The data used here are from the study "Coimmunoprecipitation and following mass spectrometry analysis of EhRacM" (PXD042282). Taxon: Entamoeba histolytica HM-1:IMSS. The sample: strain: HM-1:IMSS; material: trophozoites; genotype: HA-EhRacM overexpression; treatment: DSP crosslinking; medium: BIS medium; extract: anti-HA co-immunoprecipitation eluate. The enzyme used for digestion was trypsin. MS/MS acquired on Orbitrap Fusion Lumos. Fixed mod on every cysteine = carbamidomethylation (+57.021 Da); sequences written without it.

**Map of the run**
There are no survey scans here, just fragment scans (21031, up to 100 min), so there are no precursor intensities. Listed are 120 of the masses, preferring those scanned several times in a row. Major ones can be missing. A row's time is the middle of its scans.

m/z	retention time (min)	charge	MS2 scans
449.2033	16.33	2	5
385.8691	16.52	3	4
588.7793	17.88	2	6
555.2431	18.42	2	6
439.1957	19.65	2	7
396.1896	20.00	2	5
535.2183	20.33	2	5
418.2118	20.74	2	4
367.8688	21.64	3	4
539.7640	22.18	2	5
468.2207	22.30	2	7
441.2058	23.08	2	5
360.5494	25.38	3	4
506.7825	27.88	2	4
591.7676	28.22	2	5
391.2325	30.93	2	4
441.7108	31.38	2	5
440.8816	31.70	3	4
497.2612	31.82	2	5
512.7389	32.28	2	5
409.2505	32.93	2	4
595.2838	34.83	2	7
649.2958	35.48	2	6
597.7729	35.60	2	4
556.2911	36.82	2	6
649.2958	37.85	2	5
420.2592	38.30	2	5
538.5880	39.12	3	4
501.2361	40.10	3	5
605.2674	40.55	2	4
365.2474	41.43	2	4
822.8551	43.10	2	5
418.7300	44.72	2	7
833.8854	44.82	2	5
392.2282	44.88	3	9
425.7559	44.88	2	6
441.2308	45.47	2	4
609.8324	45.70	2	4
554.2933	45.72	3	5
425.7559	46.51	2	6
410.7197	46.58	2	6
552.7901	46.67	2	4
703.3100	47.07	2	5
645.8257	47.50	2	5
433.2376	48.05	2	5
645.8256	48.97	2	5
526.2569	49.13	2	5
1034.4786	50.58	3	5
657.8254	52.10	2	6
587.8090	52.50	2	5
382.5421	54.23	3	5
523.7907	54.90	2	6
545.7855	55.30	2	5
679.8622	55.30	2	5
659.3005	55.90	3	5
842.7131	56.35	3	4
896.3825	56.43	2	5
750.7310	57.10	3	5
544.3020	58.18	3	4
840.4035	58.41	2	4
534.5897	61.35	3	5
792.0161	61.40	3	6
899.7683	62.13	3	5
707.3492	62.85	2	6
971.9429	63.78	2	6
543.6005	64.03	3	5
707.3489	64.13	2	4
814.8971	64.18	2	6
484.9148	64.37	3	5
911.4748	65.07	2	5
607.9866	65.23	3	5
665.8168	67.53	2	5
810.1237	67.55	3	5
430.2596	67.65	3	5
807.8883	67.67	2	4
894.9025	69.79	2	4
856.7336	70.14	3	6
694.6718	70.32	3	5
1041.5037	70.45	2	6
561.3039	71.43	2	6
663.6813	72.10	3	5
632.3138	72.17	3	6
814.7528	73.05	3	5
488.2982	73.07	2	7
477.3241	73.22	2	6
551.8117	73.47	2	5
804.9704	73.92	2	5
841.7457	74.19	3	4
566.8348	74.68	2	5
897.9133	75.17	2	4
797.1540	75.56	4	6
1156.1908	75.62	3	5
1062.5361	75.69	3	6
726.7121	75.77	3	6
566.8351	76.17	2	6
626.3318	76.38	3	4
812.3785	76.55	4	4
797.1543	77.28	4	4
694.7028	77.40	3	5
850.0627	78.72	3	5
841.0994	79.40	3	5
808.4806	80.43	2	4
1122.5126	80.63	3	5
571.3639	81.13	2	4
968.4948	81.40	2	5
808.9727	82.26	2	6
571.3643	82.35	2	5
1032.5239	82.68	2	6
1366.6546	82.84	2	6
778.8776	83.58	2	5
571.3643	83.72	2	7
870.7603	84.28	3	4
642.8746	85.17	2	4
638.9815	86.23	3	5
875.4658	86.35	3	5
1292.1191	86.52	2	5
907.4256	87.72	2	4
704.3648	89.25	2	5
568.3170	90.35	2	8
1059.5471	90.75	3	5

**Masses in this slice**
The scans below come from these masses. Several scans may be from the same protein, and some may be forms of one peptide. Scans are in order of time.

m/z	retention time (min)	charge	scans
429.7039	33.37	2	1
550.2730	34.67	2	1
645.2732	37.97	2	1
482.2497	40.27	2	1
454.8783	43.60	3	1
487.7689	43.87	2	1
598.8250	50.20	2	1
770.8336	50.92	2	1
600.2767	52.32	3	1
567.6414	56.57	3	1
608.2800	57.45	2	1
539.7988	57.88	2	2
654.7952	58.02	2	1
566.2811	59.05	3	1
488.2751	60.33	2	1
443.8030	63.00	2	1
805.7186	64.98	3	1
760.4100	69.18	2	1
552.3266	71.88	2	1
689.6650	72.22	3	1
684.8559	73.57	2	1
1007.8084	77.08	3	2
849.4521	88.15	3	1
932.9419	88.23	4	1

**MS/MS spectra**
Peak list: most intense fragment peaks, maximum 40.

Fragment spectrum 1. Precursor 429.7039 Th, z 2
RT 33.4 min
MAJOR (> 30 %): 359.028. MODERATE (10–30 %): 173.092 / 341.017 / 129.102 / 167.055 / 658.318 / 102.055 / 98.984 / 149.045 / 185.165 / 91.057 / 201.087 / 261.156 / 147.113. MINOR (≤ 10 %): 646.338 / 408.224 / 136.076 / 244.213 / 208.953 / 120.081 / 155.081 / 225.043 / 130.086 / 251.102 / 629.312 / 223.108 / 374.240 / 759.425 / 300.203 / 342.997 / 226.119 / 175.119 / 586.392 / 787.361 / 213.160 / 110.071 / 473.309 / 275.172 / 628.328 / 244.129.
First choice: AESYFNK (confidence 0.99)
Protein: Signal recognition particle subunit SRP72 (EHI_131200, C4LXI8)
Fragment matches: {"imm. E": 102.055, "imm. F": 120.081, "y1-H2O": 129.102, "y1-NH3": 130.086, "imm. Y": 136.076, "y1": 147.113, "a2": 173.092, "b2": 201.087, "y2-NH3": 244.129, "y2": 261.156, "y3": 408.224, "y5": 658.318, "y6": 787.361}

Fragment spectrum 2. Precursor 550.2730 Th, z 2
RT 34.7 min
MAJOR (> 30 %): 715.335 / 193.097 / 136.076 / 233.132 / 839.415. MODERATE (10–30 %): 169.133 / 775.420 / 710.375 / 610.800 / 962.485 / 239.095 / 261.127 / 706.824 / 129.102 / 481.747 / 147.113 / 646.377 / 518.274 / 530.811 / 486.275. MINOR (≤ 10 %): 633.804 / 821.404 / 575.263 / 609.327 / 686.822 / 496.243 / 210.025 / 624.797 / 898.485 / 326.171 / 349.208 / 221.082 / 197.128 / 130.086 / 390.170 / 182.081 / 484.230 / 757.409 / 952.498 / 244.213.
First choice: M[Oxidation]LETLM[Oxidation]TTK (confidence 0.99)
Protein: Uncharacterized protein (EHI_050590, C4LTT1)
Fragment matches: {"y1-H2O": 129.102, "y1-NH3": 130.086, "y1": 147.113, "b2-CH4SO": 197.128, "a2": 233.132, "b2": 261.127, "b3-CH4SO": 326.171, "y3": 349.208, "b3": 390.170, "y4": 496.243, "precursor-CH4SO²⁺": 518.274, "y5": 609.327, "y6-CH4SO": 646.377, "y6": 710.375, "y7-CH4SO": 775.420, "y7-H2O": 821.404, "y7": 839.415, "y8": 952.498}

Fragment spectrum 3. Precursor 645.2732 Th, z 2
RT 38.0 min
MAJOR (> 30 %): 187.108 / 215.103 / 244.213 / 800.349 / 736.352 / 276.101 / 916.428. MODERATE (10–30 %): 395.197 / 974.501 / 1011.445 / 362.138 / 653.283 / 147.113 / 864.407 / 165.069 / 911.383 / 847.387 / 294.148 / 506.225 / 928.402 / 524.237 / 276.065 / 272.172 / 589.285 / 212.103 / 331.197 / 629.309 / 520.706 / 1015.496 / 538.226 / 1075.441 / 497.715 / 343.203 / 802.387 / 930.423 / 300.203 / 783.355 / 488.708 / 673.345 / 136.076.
First choice: DVM[Oxidation]QFEETM[Oxidation]K (confidence 0.99)
Protein: Signal recognition particle subunit SRP72 (EHI_131200, C4LXI8)
Fragment matches: {"y1": 147.113, "a2": 187.108, "b2": 215.103, "int(M[Oxidation]Q)": 276.101, "y2": 294.148, "y3-CH4SO": 331.197, "b3": 362.138, "y3": 395.197, "y4-H2O": 506.225, "y4": 524.237, "y8²⁺": 538.226, "y5-CH4SO": 589.285, "y5": 653.283, "y6-CH4SO": 736.352, "y6": 800.349, "y7-CH4SO": 864.407, "y7-NH3": 911.383, "y7": 928.402, "y8-CH4SO": 1011.445, "y8": 1075.441}
Likely co-fragmented peptide: DCVNEQCIPR [z=2] - y2 272.172, b2 276.065, y5 673.345, y6 802.387, y7 916.428, y8 1015.496

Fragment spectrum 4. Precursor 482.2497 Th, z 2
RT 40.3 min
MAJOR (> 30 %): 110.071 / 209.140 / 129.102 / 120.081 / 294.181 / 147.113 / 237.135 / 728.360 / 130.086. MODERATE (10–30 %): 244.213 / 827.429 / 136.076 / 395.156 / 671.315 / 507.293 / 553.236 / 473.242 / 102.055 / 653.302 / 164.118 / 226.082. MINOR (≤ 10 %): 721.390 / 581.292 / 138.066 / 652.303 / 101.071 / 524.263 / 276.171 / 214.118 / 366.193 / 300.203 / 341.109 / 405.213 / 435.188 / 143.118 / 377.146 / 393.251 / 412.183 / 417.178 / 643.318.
First choice: QNDVNVFK (confidence 0.99)
Protein: Signal recognition particle subunit SRP72 (EHI_131200, C4LXI8)
Fragment matches: {"a1": 101.071, "imm. F": 120.081, "y1-H2O": 129.102, "y1-NH3": 130.086, "y1": 147.113, "b2-NH3": 226.082, "y2-H2O": 276.171, "y2": 294.181, "b3-NH3": 341.109, "y3": 393.251, "precursor-H2O²⁺": 473.242, "y4": 507.293, "b5-H2O": 553.236, "b6-H2O": 652.303, "y6": 721.390}

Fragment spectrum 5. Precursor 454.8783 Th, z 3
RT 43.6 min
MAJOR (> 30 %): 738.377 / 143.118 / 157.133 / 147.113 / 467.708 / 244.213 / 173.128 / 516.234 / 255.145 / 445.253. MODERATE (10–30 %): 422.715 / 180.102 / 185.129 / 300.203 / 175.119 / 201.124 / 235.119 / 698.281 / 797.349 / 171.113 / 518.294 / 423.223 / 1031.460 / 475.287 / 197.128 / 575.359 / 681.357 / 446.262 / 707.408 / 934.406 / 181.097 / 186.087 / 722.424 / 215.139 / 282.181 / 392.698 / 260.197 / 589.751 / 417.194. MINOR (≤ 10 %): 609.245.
First choice: ALM[Oxidation]PHVCDFEK (confidence 0.99)
Protein: Uncharacterized protein (EHI_050590, C4LTT1)
Fragment matches: {"y1": 147.113, "a2": 157.133, "b2": 185.129, "y3": 423.223, "y7²⁺": 467.708, "y8²⁺": 516.234, "y9²⁺": 589.751, "int(PHVCD)": 609.245, "y5": 698.281, "y6": 797.349, "y7": 934.406, "y8": 1031.460}

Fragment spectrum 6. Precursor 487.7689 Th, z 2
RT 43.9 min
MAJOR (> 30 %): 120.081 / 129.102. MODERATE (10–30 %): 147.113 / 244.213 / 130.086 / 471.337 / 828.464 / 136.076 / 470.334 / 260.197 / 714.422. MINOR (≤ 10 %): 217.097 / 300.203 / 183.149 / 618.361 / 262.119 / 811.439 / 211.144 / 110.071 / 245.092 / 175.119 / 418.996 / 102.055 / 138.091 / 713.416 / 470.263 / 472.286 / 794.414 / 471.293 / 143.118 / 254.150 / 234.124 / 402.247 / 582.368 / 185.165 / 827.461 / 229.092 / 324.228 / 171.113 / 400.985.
First choice: FNNEPILK (confidence 0.99)
Protein: Uncharacterized protein (EHI_050590, C4LTT1)
Fragment matches: {"imm. E": 102.055, "imm. F": 120.081, "y1-H2O": 129.102, "y1-NH3": 130.086, "y1": 147.113, "int(PI-CO)": 183.149, "int(PI)": 211.144, "int(NN)": 229.092, "a2": 234.124, "b2-NH3": 245.092, "y2": 260.197, "b2": 262.119, "int(PIL)": 324.228, "y4": 470.334, "y6": 713.416, "y7": 827.461}

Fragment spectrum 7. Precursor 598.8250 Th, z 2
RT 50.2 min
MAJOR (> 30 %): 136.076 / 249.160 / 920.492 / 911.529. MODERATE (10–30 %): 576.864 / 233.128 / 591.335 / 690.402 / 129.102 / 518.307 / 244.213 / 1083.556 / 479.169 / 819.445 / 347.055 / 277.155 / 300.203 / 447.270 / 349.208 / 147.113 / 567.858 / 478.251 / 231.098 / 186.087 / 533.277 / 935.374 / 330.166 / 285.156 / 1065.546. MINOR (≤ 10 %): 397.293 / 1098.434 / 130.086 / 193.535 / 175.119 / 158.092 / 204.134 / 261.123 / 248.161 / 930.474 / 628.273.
First choice: IYTEVLETTK (confidence 0.99)
Protein: Signal recognition particle subunit SRP72 (EHI_131200, C4LXI8)
Fragment matches: {"y1-H2O": 129.102, "y1-NH3": 130.086, "imm. Y": 136.076, "y1": 147.113, "int(TE)": 231.098, "y2": 248.161, "a2": 249.160, "b2": 277.155, "int(TEV)": 330.166, "y3": 349.208, "y4": 478.251, "y9-H2O²⁺": 533.277, "y5": 591.335, "y6": 690.402, "y7": 819.445, "y8": 920.492, "y9-H2O": 1065.546, "y9": 1083.556}

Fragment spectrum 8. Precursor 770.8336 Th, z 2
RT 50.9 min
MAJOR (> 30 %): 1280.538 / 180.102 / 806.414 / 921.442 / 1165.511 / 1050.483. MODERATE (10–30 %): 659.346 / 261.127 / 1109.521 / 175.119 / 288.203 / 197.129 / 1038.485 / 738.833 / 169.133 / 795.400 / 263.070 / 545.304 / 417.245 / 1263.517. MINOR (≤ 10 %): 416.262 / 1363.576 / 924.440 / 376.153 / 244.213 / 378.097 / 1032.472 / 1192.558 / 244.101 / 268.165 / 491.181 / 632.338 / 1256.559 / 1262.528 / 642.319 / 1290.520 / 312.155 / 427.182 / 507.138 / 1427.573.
First choice: LM[Oxidation]DDEDFNQELR (confidence 0.99)
Protein: Uncharacterized protein (EHI_050590, C4LTT1)
Fragment matches: {"y1": 175.119, "b2-CH4SO": 197.129, "b2": 261.127, "int(M[Oxidation]D)": 263.070, "y2": 288.203, "b3-CH4SO": 312.155, "b3": 376.153, "int(M[Oxidation]DD)": 378.097, "y3": 417.245, "b4-CH4SO": 427.182, "b4": 491.181, "int(M[Oxidation]DDE)": 507.138, "y4": 545.304, "y5-NH3": 642.319, "y5": 659.346, "precursor-CH4SO²⁺": 738.833, "y6": 806.414, "y7": 921.442, "y8-H2O": 1032.472, "y8": 1050.483, "y9": 1165.511, "y10-H2O": 1262.528, "y10-NH3": 1263.517, "y10": 1280.538, "y11-CH4SO": 1363.576, "y11": 1427.573}

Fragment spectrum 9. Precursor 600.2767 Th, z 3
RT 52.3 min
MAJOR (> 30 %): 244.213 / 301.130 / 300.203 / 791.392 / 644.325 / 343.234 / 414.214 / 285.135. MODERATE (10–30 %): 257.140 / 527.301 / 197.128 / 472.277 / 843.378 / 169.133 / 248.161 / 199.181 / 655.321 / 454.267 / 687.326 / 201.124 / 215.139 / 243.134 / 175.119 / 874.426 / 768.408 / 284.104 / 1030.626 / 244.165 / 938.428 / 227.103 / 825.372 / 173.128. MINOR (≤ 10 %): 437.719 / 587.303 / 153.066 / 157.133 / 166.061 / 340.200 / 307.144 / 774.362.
First choice: YHIICSSM[Oxidation]FGDEPVK (confidence 0.99)
Protein: Uncharacterized protein (EHI_050590, C4LTT1)
Fragment matches: {"int(PV-CO)": 169.133, "int(PV)": 197.128, "int(EP)": 227.103, "b2": 301.130, "y3": 343.234, "b3": 414.214, "y4-H2O": 454.267, "y4": 472.277, "b4": 527.301, "y5": 587.303, "y6": 644.325, "b5": 687.326, "b6": 774.362, "y7": 791.392, "b7-H2O": 843.378, "y8-CH4SO": 874.426, "y8": 938.428}

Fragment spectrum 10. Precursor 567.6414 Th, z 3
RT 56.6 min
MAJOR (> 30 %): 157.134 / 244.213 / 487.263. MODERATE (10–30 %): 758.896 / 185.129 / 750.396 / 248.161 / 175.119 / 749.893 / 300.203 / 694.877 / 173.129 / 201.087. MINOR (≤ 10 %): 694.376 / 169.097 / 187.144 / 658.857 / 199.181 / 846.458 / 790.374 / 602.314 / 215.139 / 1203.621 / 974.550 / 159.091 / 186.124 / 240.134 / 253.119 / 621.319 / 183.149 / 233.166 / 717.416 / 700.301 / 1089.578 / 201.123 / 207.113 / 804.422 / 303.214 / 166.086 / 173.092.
First choice: AIEALNDKEVQELTK (confidence 0.99)
Protein: RNA recognition motif domain containing protein (EHI_107120, C4M153)
Fragment matches: {"a2": 157.134, "int(EA-CO)": 173.092, "b2": 185.129, "int(LT-CO)": 187.144, "int(EA)": 201.087, "int(LT)": 215.139, "y2": 248.161, "y10²⁺": 602.314, "y11²⁺": 658.857, "y12²⁺": 694.376, "y12²⁺ iso1": 694.877, "y6": 717.416, "y13-H2O²⁺": 749.893, "y13-H2O²⁺ iso1": 750.396, "y13²⁺": 758.896, "y7": 846.458, "y8": 974.550, "y9": 1089.578, "y10": 1203.621}

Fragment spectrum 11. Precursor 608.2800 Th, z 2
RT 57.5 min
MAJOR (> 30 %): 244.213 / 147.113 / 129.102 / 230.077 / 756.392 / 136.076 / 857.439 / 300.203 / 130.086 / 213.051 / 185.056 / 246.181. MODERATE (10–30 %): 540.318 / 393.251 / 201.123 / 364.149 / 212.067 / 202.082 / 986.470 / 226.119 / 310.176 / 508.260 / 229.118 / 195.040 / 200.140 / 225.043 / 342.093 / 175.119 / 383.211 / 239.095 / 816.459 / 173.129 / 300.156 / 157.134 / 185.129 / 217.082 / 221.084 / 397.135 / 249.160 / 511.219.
First choice: DNETSEFFVK (confidence 0.99)
Protein: Uncharacterized protein (EHI_050590, C4LTT1)
Fragment matches: {"y1-H2O": 129.102, "y1-NH3": 130.086, "y1": 147.113, "a2": 202.082, "b2-H2O": 212.067, "b2-NH3": 213.051, "int(SE)": 217.082, "b2": 230.077, "y2": 246.181, "b3-NH3": 342.093, "int(SEF)": 364.149, "y3": 393.251, "int(SEFF)": 511.219, "y4": 540.318, "y6": 756.392, "y7": 857.439}

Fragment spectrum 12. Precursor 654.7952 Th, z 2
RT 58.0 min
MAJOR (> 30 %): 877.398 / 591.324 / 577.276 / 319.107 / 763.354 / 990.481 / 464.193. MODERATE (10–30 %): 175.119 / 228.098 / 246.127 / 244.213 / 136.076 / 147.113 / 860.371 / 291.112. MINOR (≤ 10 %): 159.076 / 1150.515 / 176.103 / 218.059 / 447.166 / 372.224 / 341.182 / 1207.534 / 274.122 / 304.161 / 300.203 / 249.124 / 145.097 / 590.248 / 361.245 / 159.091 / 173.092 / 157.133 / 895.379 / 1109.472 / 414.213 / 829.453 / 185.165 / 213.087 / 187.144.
First choice: TGCINWICER (confidence 0.99)
Protein: Uncharacterized protein (EHI_050590, C4LTT1)
Fragment matches: {"b2": 159.076, "imm. W": 159.091, "y1": 175.119, "int(GC)": 218.059, "int(CI-CO)": 246.127, "int(CI)": 274.122, "a3": 291.112, "y2": 304.161, "b3": 319.107, "int(INW)": 414.213, "y3-NH3": 447.166, "y3": 464.193, "y4": 577.276, "y5": 763.354, "y6-NH3": 860.371, "y6": 877.398, "y7": 990.481, "y8": 1150.515, "y9": 1207.534}

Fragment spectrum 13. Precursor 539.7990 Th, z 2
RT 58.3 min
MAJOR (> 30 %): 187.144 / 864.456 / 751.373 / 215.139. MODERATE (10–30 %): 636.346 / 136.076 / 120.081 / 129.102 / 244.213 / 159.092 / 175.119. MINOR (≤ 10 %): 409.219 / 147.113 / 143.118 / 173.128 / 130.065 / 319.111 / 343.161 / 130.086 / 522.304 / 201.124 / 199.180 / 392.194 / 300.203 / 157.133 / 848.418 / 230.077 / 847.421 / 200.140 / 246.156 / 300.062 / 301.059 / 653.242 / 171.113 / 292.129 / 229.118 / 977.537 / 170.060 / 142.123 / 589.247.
First choice: TLIDNIYAR (confidence 0.99)
Protein: Ribosome biogenesis regulatory protein (EHI_098810, C4M883)
Fragment matches: {"imm. Y": 136.076, "y1": 175.119, "a2": 187.144, "int(ID-CO)": 201.124, "b2": 215.139, "int(ID)": 229.118, "int(DN)": 230.077, "y2": 246.156, "int(IDN)": 343.161, "y3-NH3": 392.194, "y3": 409.219, "y4": 522.304, "y5": 636.346, "y6": 751.373, "y7": 864.456, "y8": 977.537}

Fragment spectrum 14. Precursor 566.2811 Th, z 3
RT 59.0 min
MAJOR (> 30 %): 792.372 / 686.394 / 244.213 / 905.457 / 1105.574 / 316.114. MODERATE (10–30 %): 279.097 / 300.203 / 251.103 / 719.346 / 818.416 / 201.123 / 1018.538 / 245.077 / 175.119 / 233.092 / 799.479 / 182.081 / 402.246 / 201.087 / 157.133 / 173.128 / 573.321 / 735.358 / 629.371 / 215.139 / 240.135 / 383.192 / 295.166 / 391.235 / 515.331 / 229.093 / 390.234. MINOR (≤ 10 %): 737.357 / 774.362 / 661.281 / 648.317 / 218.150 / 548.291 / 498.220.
First choice: YDEALSLLGSEEKDK (confidence 0.99)
Protein: Signal recognition particle subunit SRP72 (EHI_131200, C4LXI8)
Fragment matches: {"a2": 251.103, "b2": 279.097, "int(DEA)": 316.114, "y3": 390.234, "y5": 648.317, "b6-H2O": 661.281, "y6": 735.358, "b7-H2O": 774.362, "b7": 792.372, "b8": 905.457, "y9": 1018.538, "y10": 1105.574}

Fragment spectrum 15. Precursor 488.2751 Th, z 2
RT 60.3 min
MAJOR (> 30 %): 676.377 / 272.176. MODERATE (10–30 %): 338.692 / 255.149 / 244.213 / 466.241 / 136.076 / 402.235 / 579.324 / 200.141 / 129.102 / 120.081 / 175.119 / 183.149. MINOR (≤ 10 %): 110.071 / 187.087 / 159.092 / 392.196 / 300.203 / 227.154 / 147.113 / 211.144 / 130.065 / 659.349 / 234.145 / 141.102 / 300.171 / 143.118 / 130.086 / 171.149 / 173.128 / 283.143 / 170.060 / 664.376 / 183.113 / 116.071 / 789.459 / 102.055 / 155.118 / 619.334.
First choice: WIPLYQR (confidence 0.99)
Protein: Signal recognition particle subunit SRP72 (EHI_131200, C4LXI8)
Fragment matches: {"imm. Y": 136.076, "imm. W": 159.092, "y1": 175.119, "int(IP-CO)": 183.149, "int(IP)": 211.144, "a2": 272.176, "b2": 300.171, "y5²⁺": 338.692, "y3": 466.241, "y4": 579.324, "y5-NH3": 659.349, "y5": 676.377, "y6": 789.459}

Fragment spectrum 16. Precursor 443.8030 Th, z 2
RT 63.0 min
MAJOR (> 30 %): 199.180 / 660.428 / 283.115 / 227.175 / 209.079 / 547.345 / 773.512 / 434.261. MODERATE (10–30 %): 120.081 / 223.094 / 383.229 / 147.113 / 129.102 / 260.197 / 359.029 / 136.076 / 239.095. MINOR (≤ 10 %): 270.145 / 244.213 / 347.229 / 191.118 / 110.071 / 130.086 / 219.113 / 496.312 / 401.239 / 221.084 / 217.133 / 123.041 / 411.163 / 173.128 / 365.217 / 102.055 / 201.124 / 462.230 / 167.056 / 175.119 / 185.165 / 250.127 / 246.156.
First choice: ILIISSIK (confidence 0.99)
Protein: Signal recognition particle subunit SRP72 (EHI_131200, C4LXI8)
Fragment matches: {"y1-H2O": 129.102, "y1-NH3": 130.086, "y1": 147.113, "int(IS-CO)": 173.128, "a2": 199.180, "int(IS)": 201.124, "b2": 227.175, "y2": 260.197, "y3": 347.229, "int(IISS)": 401.239, "y4": 434.261, "y5": 547.345, "y6": 660.428, "y7": 773.512}

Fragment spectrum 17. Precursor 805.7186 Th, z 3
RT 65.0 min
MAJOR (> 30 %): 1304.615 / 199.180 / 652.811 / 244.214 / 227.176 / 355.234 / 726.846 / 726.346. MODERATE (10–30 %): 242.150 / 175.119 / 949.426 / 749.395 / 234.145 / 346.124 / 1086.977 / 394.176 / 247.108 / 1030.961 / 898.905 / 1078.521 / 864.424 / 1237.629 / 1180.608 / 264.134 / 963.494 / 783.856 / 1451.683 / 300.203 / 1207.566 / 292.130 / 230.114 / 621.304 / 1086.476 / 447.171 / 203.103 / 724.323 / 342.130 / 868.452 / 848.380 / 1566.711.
First choice: ILQYTTEDFPEDVDKNLCSK (confidence 0.99)
Protein: Uncharacterized protein (EHI_050590, C4LTT1)
Fragment matches: {"a2": 199.180, "int(TT)": 203.103, "b2": 227.176, "y2": 234.145, "int(LQ)": 242.150, "int(QY-CO)": 264.134, "int(QY)": 292.130, "int(PED)": 342.130, "int(TED)": 346.124, "b3": 355.234, "y3": 394.176, "int(TTED)": 447.171, "y5": 621.304, "y11²⁺": 652.811, "y12²⁺": 726.346, "y12²⁺ iso1": 726.846, "y6": 749.395, "y13²⁺": 783.856, "y14²⁺": 848.380, "y7": 864.424, "y15²⁺": 898.905, "y16²⁺": 949.426, "y8": 963.494, "y17²⁺": 1030.961, "y9": 1078.521, "y18-NH3²⁺": 1086.476, "y18-NH3²⁺ iso1": 1086.977, "y10": 1207.566, "y11": 1304.615, "y12": 1451.683, "y13": 1566.711}

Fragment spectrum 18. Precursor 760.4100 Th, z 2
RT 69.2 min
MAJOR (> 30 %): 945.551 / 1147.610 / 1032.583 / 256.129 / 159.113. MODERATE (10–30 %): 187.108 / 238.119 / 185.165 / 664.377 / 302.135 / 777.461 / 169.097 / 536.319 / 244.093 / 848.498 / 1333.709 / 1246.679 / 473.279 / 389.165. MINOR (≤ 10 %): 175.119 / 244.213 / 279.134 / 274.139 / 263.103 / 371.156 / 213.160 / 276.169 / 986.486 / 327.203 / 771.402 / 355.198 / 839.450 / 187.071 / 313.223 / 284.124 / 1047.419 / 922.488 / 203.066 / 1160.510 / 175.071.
First choice: VSSVDSPALQFITR (confidence 0.99)
Protein: Uncharacterized protein (EHI_050590, C4LTT1)
Fragment matches: {"a2": 159.113, "b2-H2O": 169.097, "int(SS)": 175.071, "y1": 175.119, "b2": 187.108, "int(DS)": 203.066, "b3-H2O": 256.129, "b3": 274.139, "y2": 276.169, "int(SVD-H2O)": 284.124, "int(SVD)": 302.135, "b4-H2O": 355.198, "int(DSPA)": 371.156, "int(SSVD)": 389.165, "y8²⁺": 473.279, "y4": 536.319, "y5": 664.377, "y6": 777.461, "y7": 848.498, "y8": 945.551, "y9": 1032.583, "y10": 1147.610, "y11": 1246.679, "y12": 1333.709}

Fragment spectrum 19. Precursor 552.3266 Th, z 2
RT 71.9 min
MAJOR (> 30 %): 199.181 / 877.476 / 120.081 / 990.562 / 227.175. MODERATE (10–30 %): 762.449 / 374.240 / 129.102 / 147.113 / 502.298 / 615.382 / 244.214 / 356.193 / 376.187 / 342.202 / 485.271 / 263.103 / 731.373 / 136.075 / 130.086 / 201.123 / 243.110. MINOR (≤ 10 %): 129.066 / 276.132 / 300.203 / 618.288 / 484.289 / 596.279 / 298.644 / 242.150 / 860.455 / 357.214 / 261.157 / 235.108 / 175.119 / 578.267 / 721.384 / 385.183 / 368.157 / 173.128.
First choice: ILDFIQNIK (confidence 0.99)
Protein: tRNA-guanine(15) transglycosylase-like domain-containing protein (EHI_079900, C4M2L1)
Fragment matches: {"imm. F": 120.081, "y1-H2O": 129.102, "y1-NH3": 130.086, "y1": 147.113, "a2": 199.181, "b2": 227.175, "int(DF-CO)": 235.108, "int(IQ)": 242.150, "int(QN)": 243.110, "int(FI)": 261.157, "int(DF)": 263.103, "b3": 342.202, "int(IQN)": 356.193, "y3-NH3": 357.214, "y3": 374.240, "int(LDF)": 376.187, "y4-H2O": 484.289, "y4-NH3": 485.271, "y4": 502.298, "y5": 615.382, "y6": 762.449, "y7-NH3": 860.455, "y7": 877.476, "y8": 990.562}

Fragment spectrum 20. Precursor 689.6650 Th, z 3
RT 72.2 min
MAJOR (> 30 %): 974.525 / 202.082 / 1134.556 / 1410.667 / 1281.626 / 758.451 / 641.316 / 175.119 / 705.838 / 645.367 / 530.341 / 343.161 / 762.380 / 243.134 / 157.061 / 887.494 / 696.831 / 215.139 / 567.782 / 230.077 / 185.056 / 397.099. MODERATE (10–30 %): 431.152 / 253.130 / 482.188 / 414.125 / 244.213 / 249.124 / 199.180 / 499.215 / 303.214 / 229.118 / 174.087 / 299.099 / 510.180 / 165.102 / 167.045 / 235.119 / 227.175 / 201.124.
First choice: SNNDLIEFCSELDNLKR (confidence 0.99)
Protein: Uncharacterized protein (EHI_050590, C4LTT1)
Fragment matches: {"a2": 174.087, "y1": 175.119, "b2-NH3": 185.056, "int(LI-CO)": 199.180, "int(DL-CO)": 201.124, "b2": 202.082, "int(IE-CO)": 215.139, "int(LI)": 227.175, "int(DL)": 229.118, "int(ND)": 230.077, "int(IE)": 243.134, "b3-NH3": 299.099, "y2": 303.214, "int(NDL)": 343.161, "b4-NH3": 414.125, "b4": 431.152, "y4": 530.341, "y9²⁺": 567.782, "y10²⁺": 641.316, "y5": 645.367, "y11-H2O²⁺": 696.831, "y11²⁺": 705.838, "y6": 758.451, "y12²⁺": 762.380, "y7": 887.494, "y8": 974.525, "y9": 1134.556, "y10": 1281.626, "y11": 1410.667}

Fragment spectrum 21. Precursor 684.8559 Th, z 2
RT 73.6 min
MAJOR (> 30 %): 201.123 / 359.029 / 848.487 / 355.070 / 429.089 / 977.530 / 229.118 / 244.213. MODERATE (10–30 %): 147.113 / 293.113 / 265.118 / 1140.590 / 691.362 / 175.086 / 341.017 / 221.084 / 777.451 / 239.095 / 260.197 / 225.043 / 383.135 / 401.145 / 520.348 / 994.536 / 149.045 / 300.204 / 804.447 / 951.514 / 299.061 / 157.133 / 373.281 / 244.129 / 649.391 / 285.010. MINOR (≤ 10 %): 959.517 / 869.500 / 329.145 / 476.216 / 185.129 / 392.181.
First choice: DLYEAQEFILK (confidence 0.99)
Protein: tRNA-guanine(15) transglycosylase-like domain-containing protein (EHI_079900, C4M2L1)
Fragment matches: {"y1": 147.113, "a2": 201.123, "b2": 229.118, "y2": 260.197, "int(YE-CO)": 265.118, "int(YE)": 293.113, "int(EAQ)": 329.145, "y3": 373.281, "b3": 392.181, "int(AQEF)": 476.216, "y4": 520.348, "y5": 649.391, "y6": 777.451, "y7": 848.487, "y8-H2O": 959.517, "y8": 977.530, "y9": 1140.590}

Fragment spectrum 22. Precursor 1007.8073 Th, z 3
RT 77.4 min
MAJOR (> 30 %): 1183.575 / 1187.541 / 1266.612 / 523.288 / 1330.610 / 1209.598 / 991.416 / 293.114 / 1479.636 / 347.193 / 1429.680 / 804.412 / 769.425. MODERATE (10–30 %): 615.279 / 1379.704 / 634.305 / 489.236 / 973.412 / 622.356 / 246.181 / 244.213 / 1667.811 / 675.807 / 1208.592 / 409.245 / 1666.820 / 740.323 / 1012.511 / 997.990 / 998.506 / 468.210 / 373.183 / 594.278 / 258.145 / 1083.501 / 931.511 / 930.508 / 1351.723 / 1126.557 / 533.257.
First choice: SVEDKDETSPVYELVM[Oxidation]GNNEFVNYVK (confidence 0.99)
Protein: a variant or close relative of Uncharacterized protein (EHI_050590, C4LTT1)
Fragment matches: {"y2": 246.181, "int(YE)": 293.114, "y3": 409.245, "int(PVYE)": 489.236, "y4": 523.288, "b11²⁺": 594.278, "y5": 622.356, "b12²⁺": 675.807, "b13²⁺": 740.323, "y6": 769.425, "b9-H2O": 973.412, "b9": 991.416, "y8": 1012.511, "y9": 1126.557, "y10": 1183.575, "b11": 1187.541, "y11-CH4SO": 1266.612, "y11": 1330.610, "y12": 1429.680}

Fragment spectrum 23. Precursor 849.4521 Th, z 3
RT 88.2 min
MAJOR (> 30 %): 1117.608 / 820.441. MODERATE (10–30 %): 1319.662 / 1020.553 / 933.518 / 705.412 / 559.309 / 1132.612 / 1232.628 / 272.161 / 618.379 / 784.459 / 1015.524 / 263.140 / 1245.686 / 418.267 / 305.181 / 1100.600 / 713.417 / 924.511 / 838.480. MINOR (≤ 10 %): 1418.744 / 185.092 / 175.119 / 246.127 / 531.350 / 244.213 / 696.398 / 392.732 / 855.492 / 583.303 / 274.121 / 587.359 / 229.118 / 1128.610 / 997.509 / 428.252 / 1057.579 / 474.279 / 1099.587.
First choice: TGILTNLAACIVSDPSIDSSLLGTK (confidence 0.99)
Protein: Signal recognition particle subunit SRP72 (EHI_131200, C4LXI8)
Fragment matches: {"int(PS)": 185.092, "int(ID)": 229.118, "int(CI-CO)": 246.127, "b3": 272.161, "int(CI)": 274.121, "y3": 305.181, "y4": 418.267, "y5": 531.350, "y11²⁺": 559.309, "b6-NH3": 583.303, "y6": 618.379, "b7-NH3": 696.398, "y7": 705.412, "b7": 713.417, "b8": 784.459, "y8": 820.441, "b9": 855.492, "y9": 933.518, "b10-H2O": 997.509, "b10": 1015.524, "y10": 1020.553, "y11-H2O": 1099.587, "y11": 1117.608, "b11": 1128.610, "y12": 1232.628, "y13": 1319.662, "y14": 1418.744}

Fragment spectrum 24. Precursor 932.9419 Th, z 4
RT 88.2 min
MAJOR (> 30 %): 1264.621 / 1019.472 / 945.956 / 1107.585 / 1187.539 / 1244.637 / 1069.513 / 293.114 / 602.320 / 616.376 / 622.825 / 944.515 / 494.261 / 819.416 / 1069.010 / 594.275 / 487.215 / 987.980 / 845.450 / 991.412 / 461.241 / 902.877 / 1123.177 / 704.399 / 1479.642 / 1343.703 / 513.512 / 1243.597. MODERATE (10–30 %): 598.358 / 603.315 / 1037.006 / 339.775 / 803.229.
First choice: SVEDKDETSPVYELVM[Oxidation]GNNDFVHYVNDIINTR (confidence 0.90)
Protein: Uncharacterized protein (EHI_050590, C4LTT1)
Fragment matches: {"int(YE)": 293.114, "b11²⁺": 594.275, "int(PVYEL)": 602.320, "y5": 616.376, "y10²⁺": 622.825, "y7": 845.450, "y8": 944.515, "y16²⁺": 945.956, "b9": 991.412, "y17²⁺": 1019.472, "y18-CH4SO²⁺": 1037.006, "y18²⁺": 1069.010, "y18²⁺ iso1": 1069.513, "y9": 1107.585, "b11": 1187.539, "y10": 1244.637, "y11": 1343.703, "b13": 1479.642}

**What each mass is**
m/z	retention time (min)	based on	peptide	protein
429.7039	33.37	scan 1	AESYFNK	Signal recognition particle subunit SRP72 (C4LXI8)
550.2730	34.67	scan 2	M[Oxidation]LETLM[Oxidation]TTK	Uncharacterized protein (C4LTT1)
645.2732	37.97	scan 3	DVM[Oxidation]QFEETM[Oxidation]K	Signal recognition particle subunit SRP72 (C4LXI8)
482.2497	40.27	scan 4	QNDVNVFK	Signal recognition particle subunit SRP72 (C4LXI8)
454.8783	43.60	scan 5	ALM[Oxidation]PHVCDFEK	Uncharacterized protein (C4LTT1)
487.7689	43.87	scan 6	FNNEPILK	Uncharacterized protein (C4LTT1)
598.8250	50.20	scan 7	IYTEVLETTK	Signal recognition particle subunit SRP72 (C4LXI8)
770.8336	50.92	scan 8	LM[Oxidation]DDEDFNQELR	Uncharacterized protein (C4LTT1)
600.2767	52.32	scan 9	YHIICSSM[Oxidation]FGDEPVK	Uncharacterized protein (C4LTT1)
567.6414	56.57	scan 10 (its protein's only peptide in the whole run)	AIEALNDKEVQELTK	RNA recognition motif domain containing protein (C4M153) (rests on one peptide)
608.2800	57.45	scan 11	DNETSEFFVK	Uncharacterized protein (C4LTT1)
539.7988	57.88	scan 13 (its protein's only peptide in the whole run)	TLIDNIYAR	Ribosome biogenesis regulatory protein (C4M883) (rests on one peptide)
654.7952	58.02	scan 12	TGCINWICER	Uncharacterized protein (C4LTT1)
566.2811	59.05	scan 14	YDEALSLLGSEEKDK	Signal recognition particle subunit SRP72 (C4LXI8)
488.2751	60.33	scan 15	WIPLYQR	Signal recognition particle subunit SRP72 (C4LXI8)
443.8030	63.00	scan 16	ILIISSIK	Signal recognition particle subunit SRP72 (C4LXI8)
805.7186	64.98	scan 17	ILQYTTEDFPEDVDKNLCSK	Uncharacterized protein (C4LTT1)
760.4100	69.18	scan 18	VSSVDSPALQFITR	Uncharacterized protein (C4LTT1)
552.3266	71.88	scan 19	ILDFIQNIK	tRNA-guanine(15) transglycosylase-like domain-containing protein (C4M2L1)
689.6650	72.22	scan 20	SNNDLIEFCSELDNLKR	Uncharacterized protein (C4LTT1)
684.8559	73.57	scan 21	DLYEAQEFILK	tRNA-guanine(15) transglycosylase-like domain-containing protein (C4M2L1)
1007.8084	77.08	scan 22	SVEDKDETSPVYELVM[Oxidation]GNNEFVNYVK	a variant or close relative of Uncharacterized protein (C4LTT1)
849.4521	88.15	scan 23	TGILTNLAACIVSDPSIDSSLLGTK	Signal recognition particle subunit SRP72 (C4LXI8)
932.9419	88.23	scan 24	SVEDKDETSPVYELVM[Oxidation]GNNDFVHYVNDIINTR	Uncharacterized protein (C4LTT1)

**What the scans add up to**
- Scans 1, 3, 4, 7, 14, 15, 16 and 23: 8 peptides of Signal recognition particle subunit SRP72 (EHI_131200, C4LXI8). These scans cover residues 8-23, 27-36, 54-68, 87-96, 100-124, 149-155 and 218-224 of its 234 residues.
- Scans 2, 5, 6, 8, 9, 11, 12, 17, 18, 20, 22 and 24: 12 peptides of Uncharacterized protein (EHI_050590, C4LTT1) or of its close relatives.
- Scans 19 and 21: 2 peptides of tRNA-guanine(15) transglycosylase-like domain-containing protein (EHI_079900, C4M2L1). These scans cover residues 43-53 and 204-212 of its 380 residues.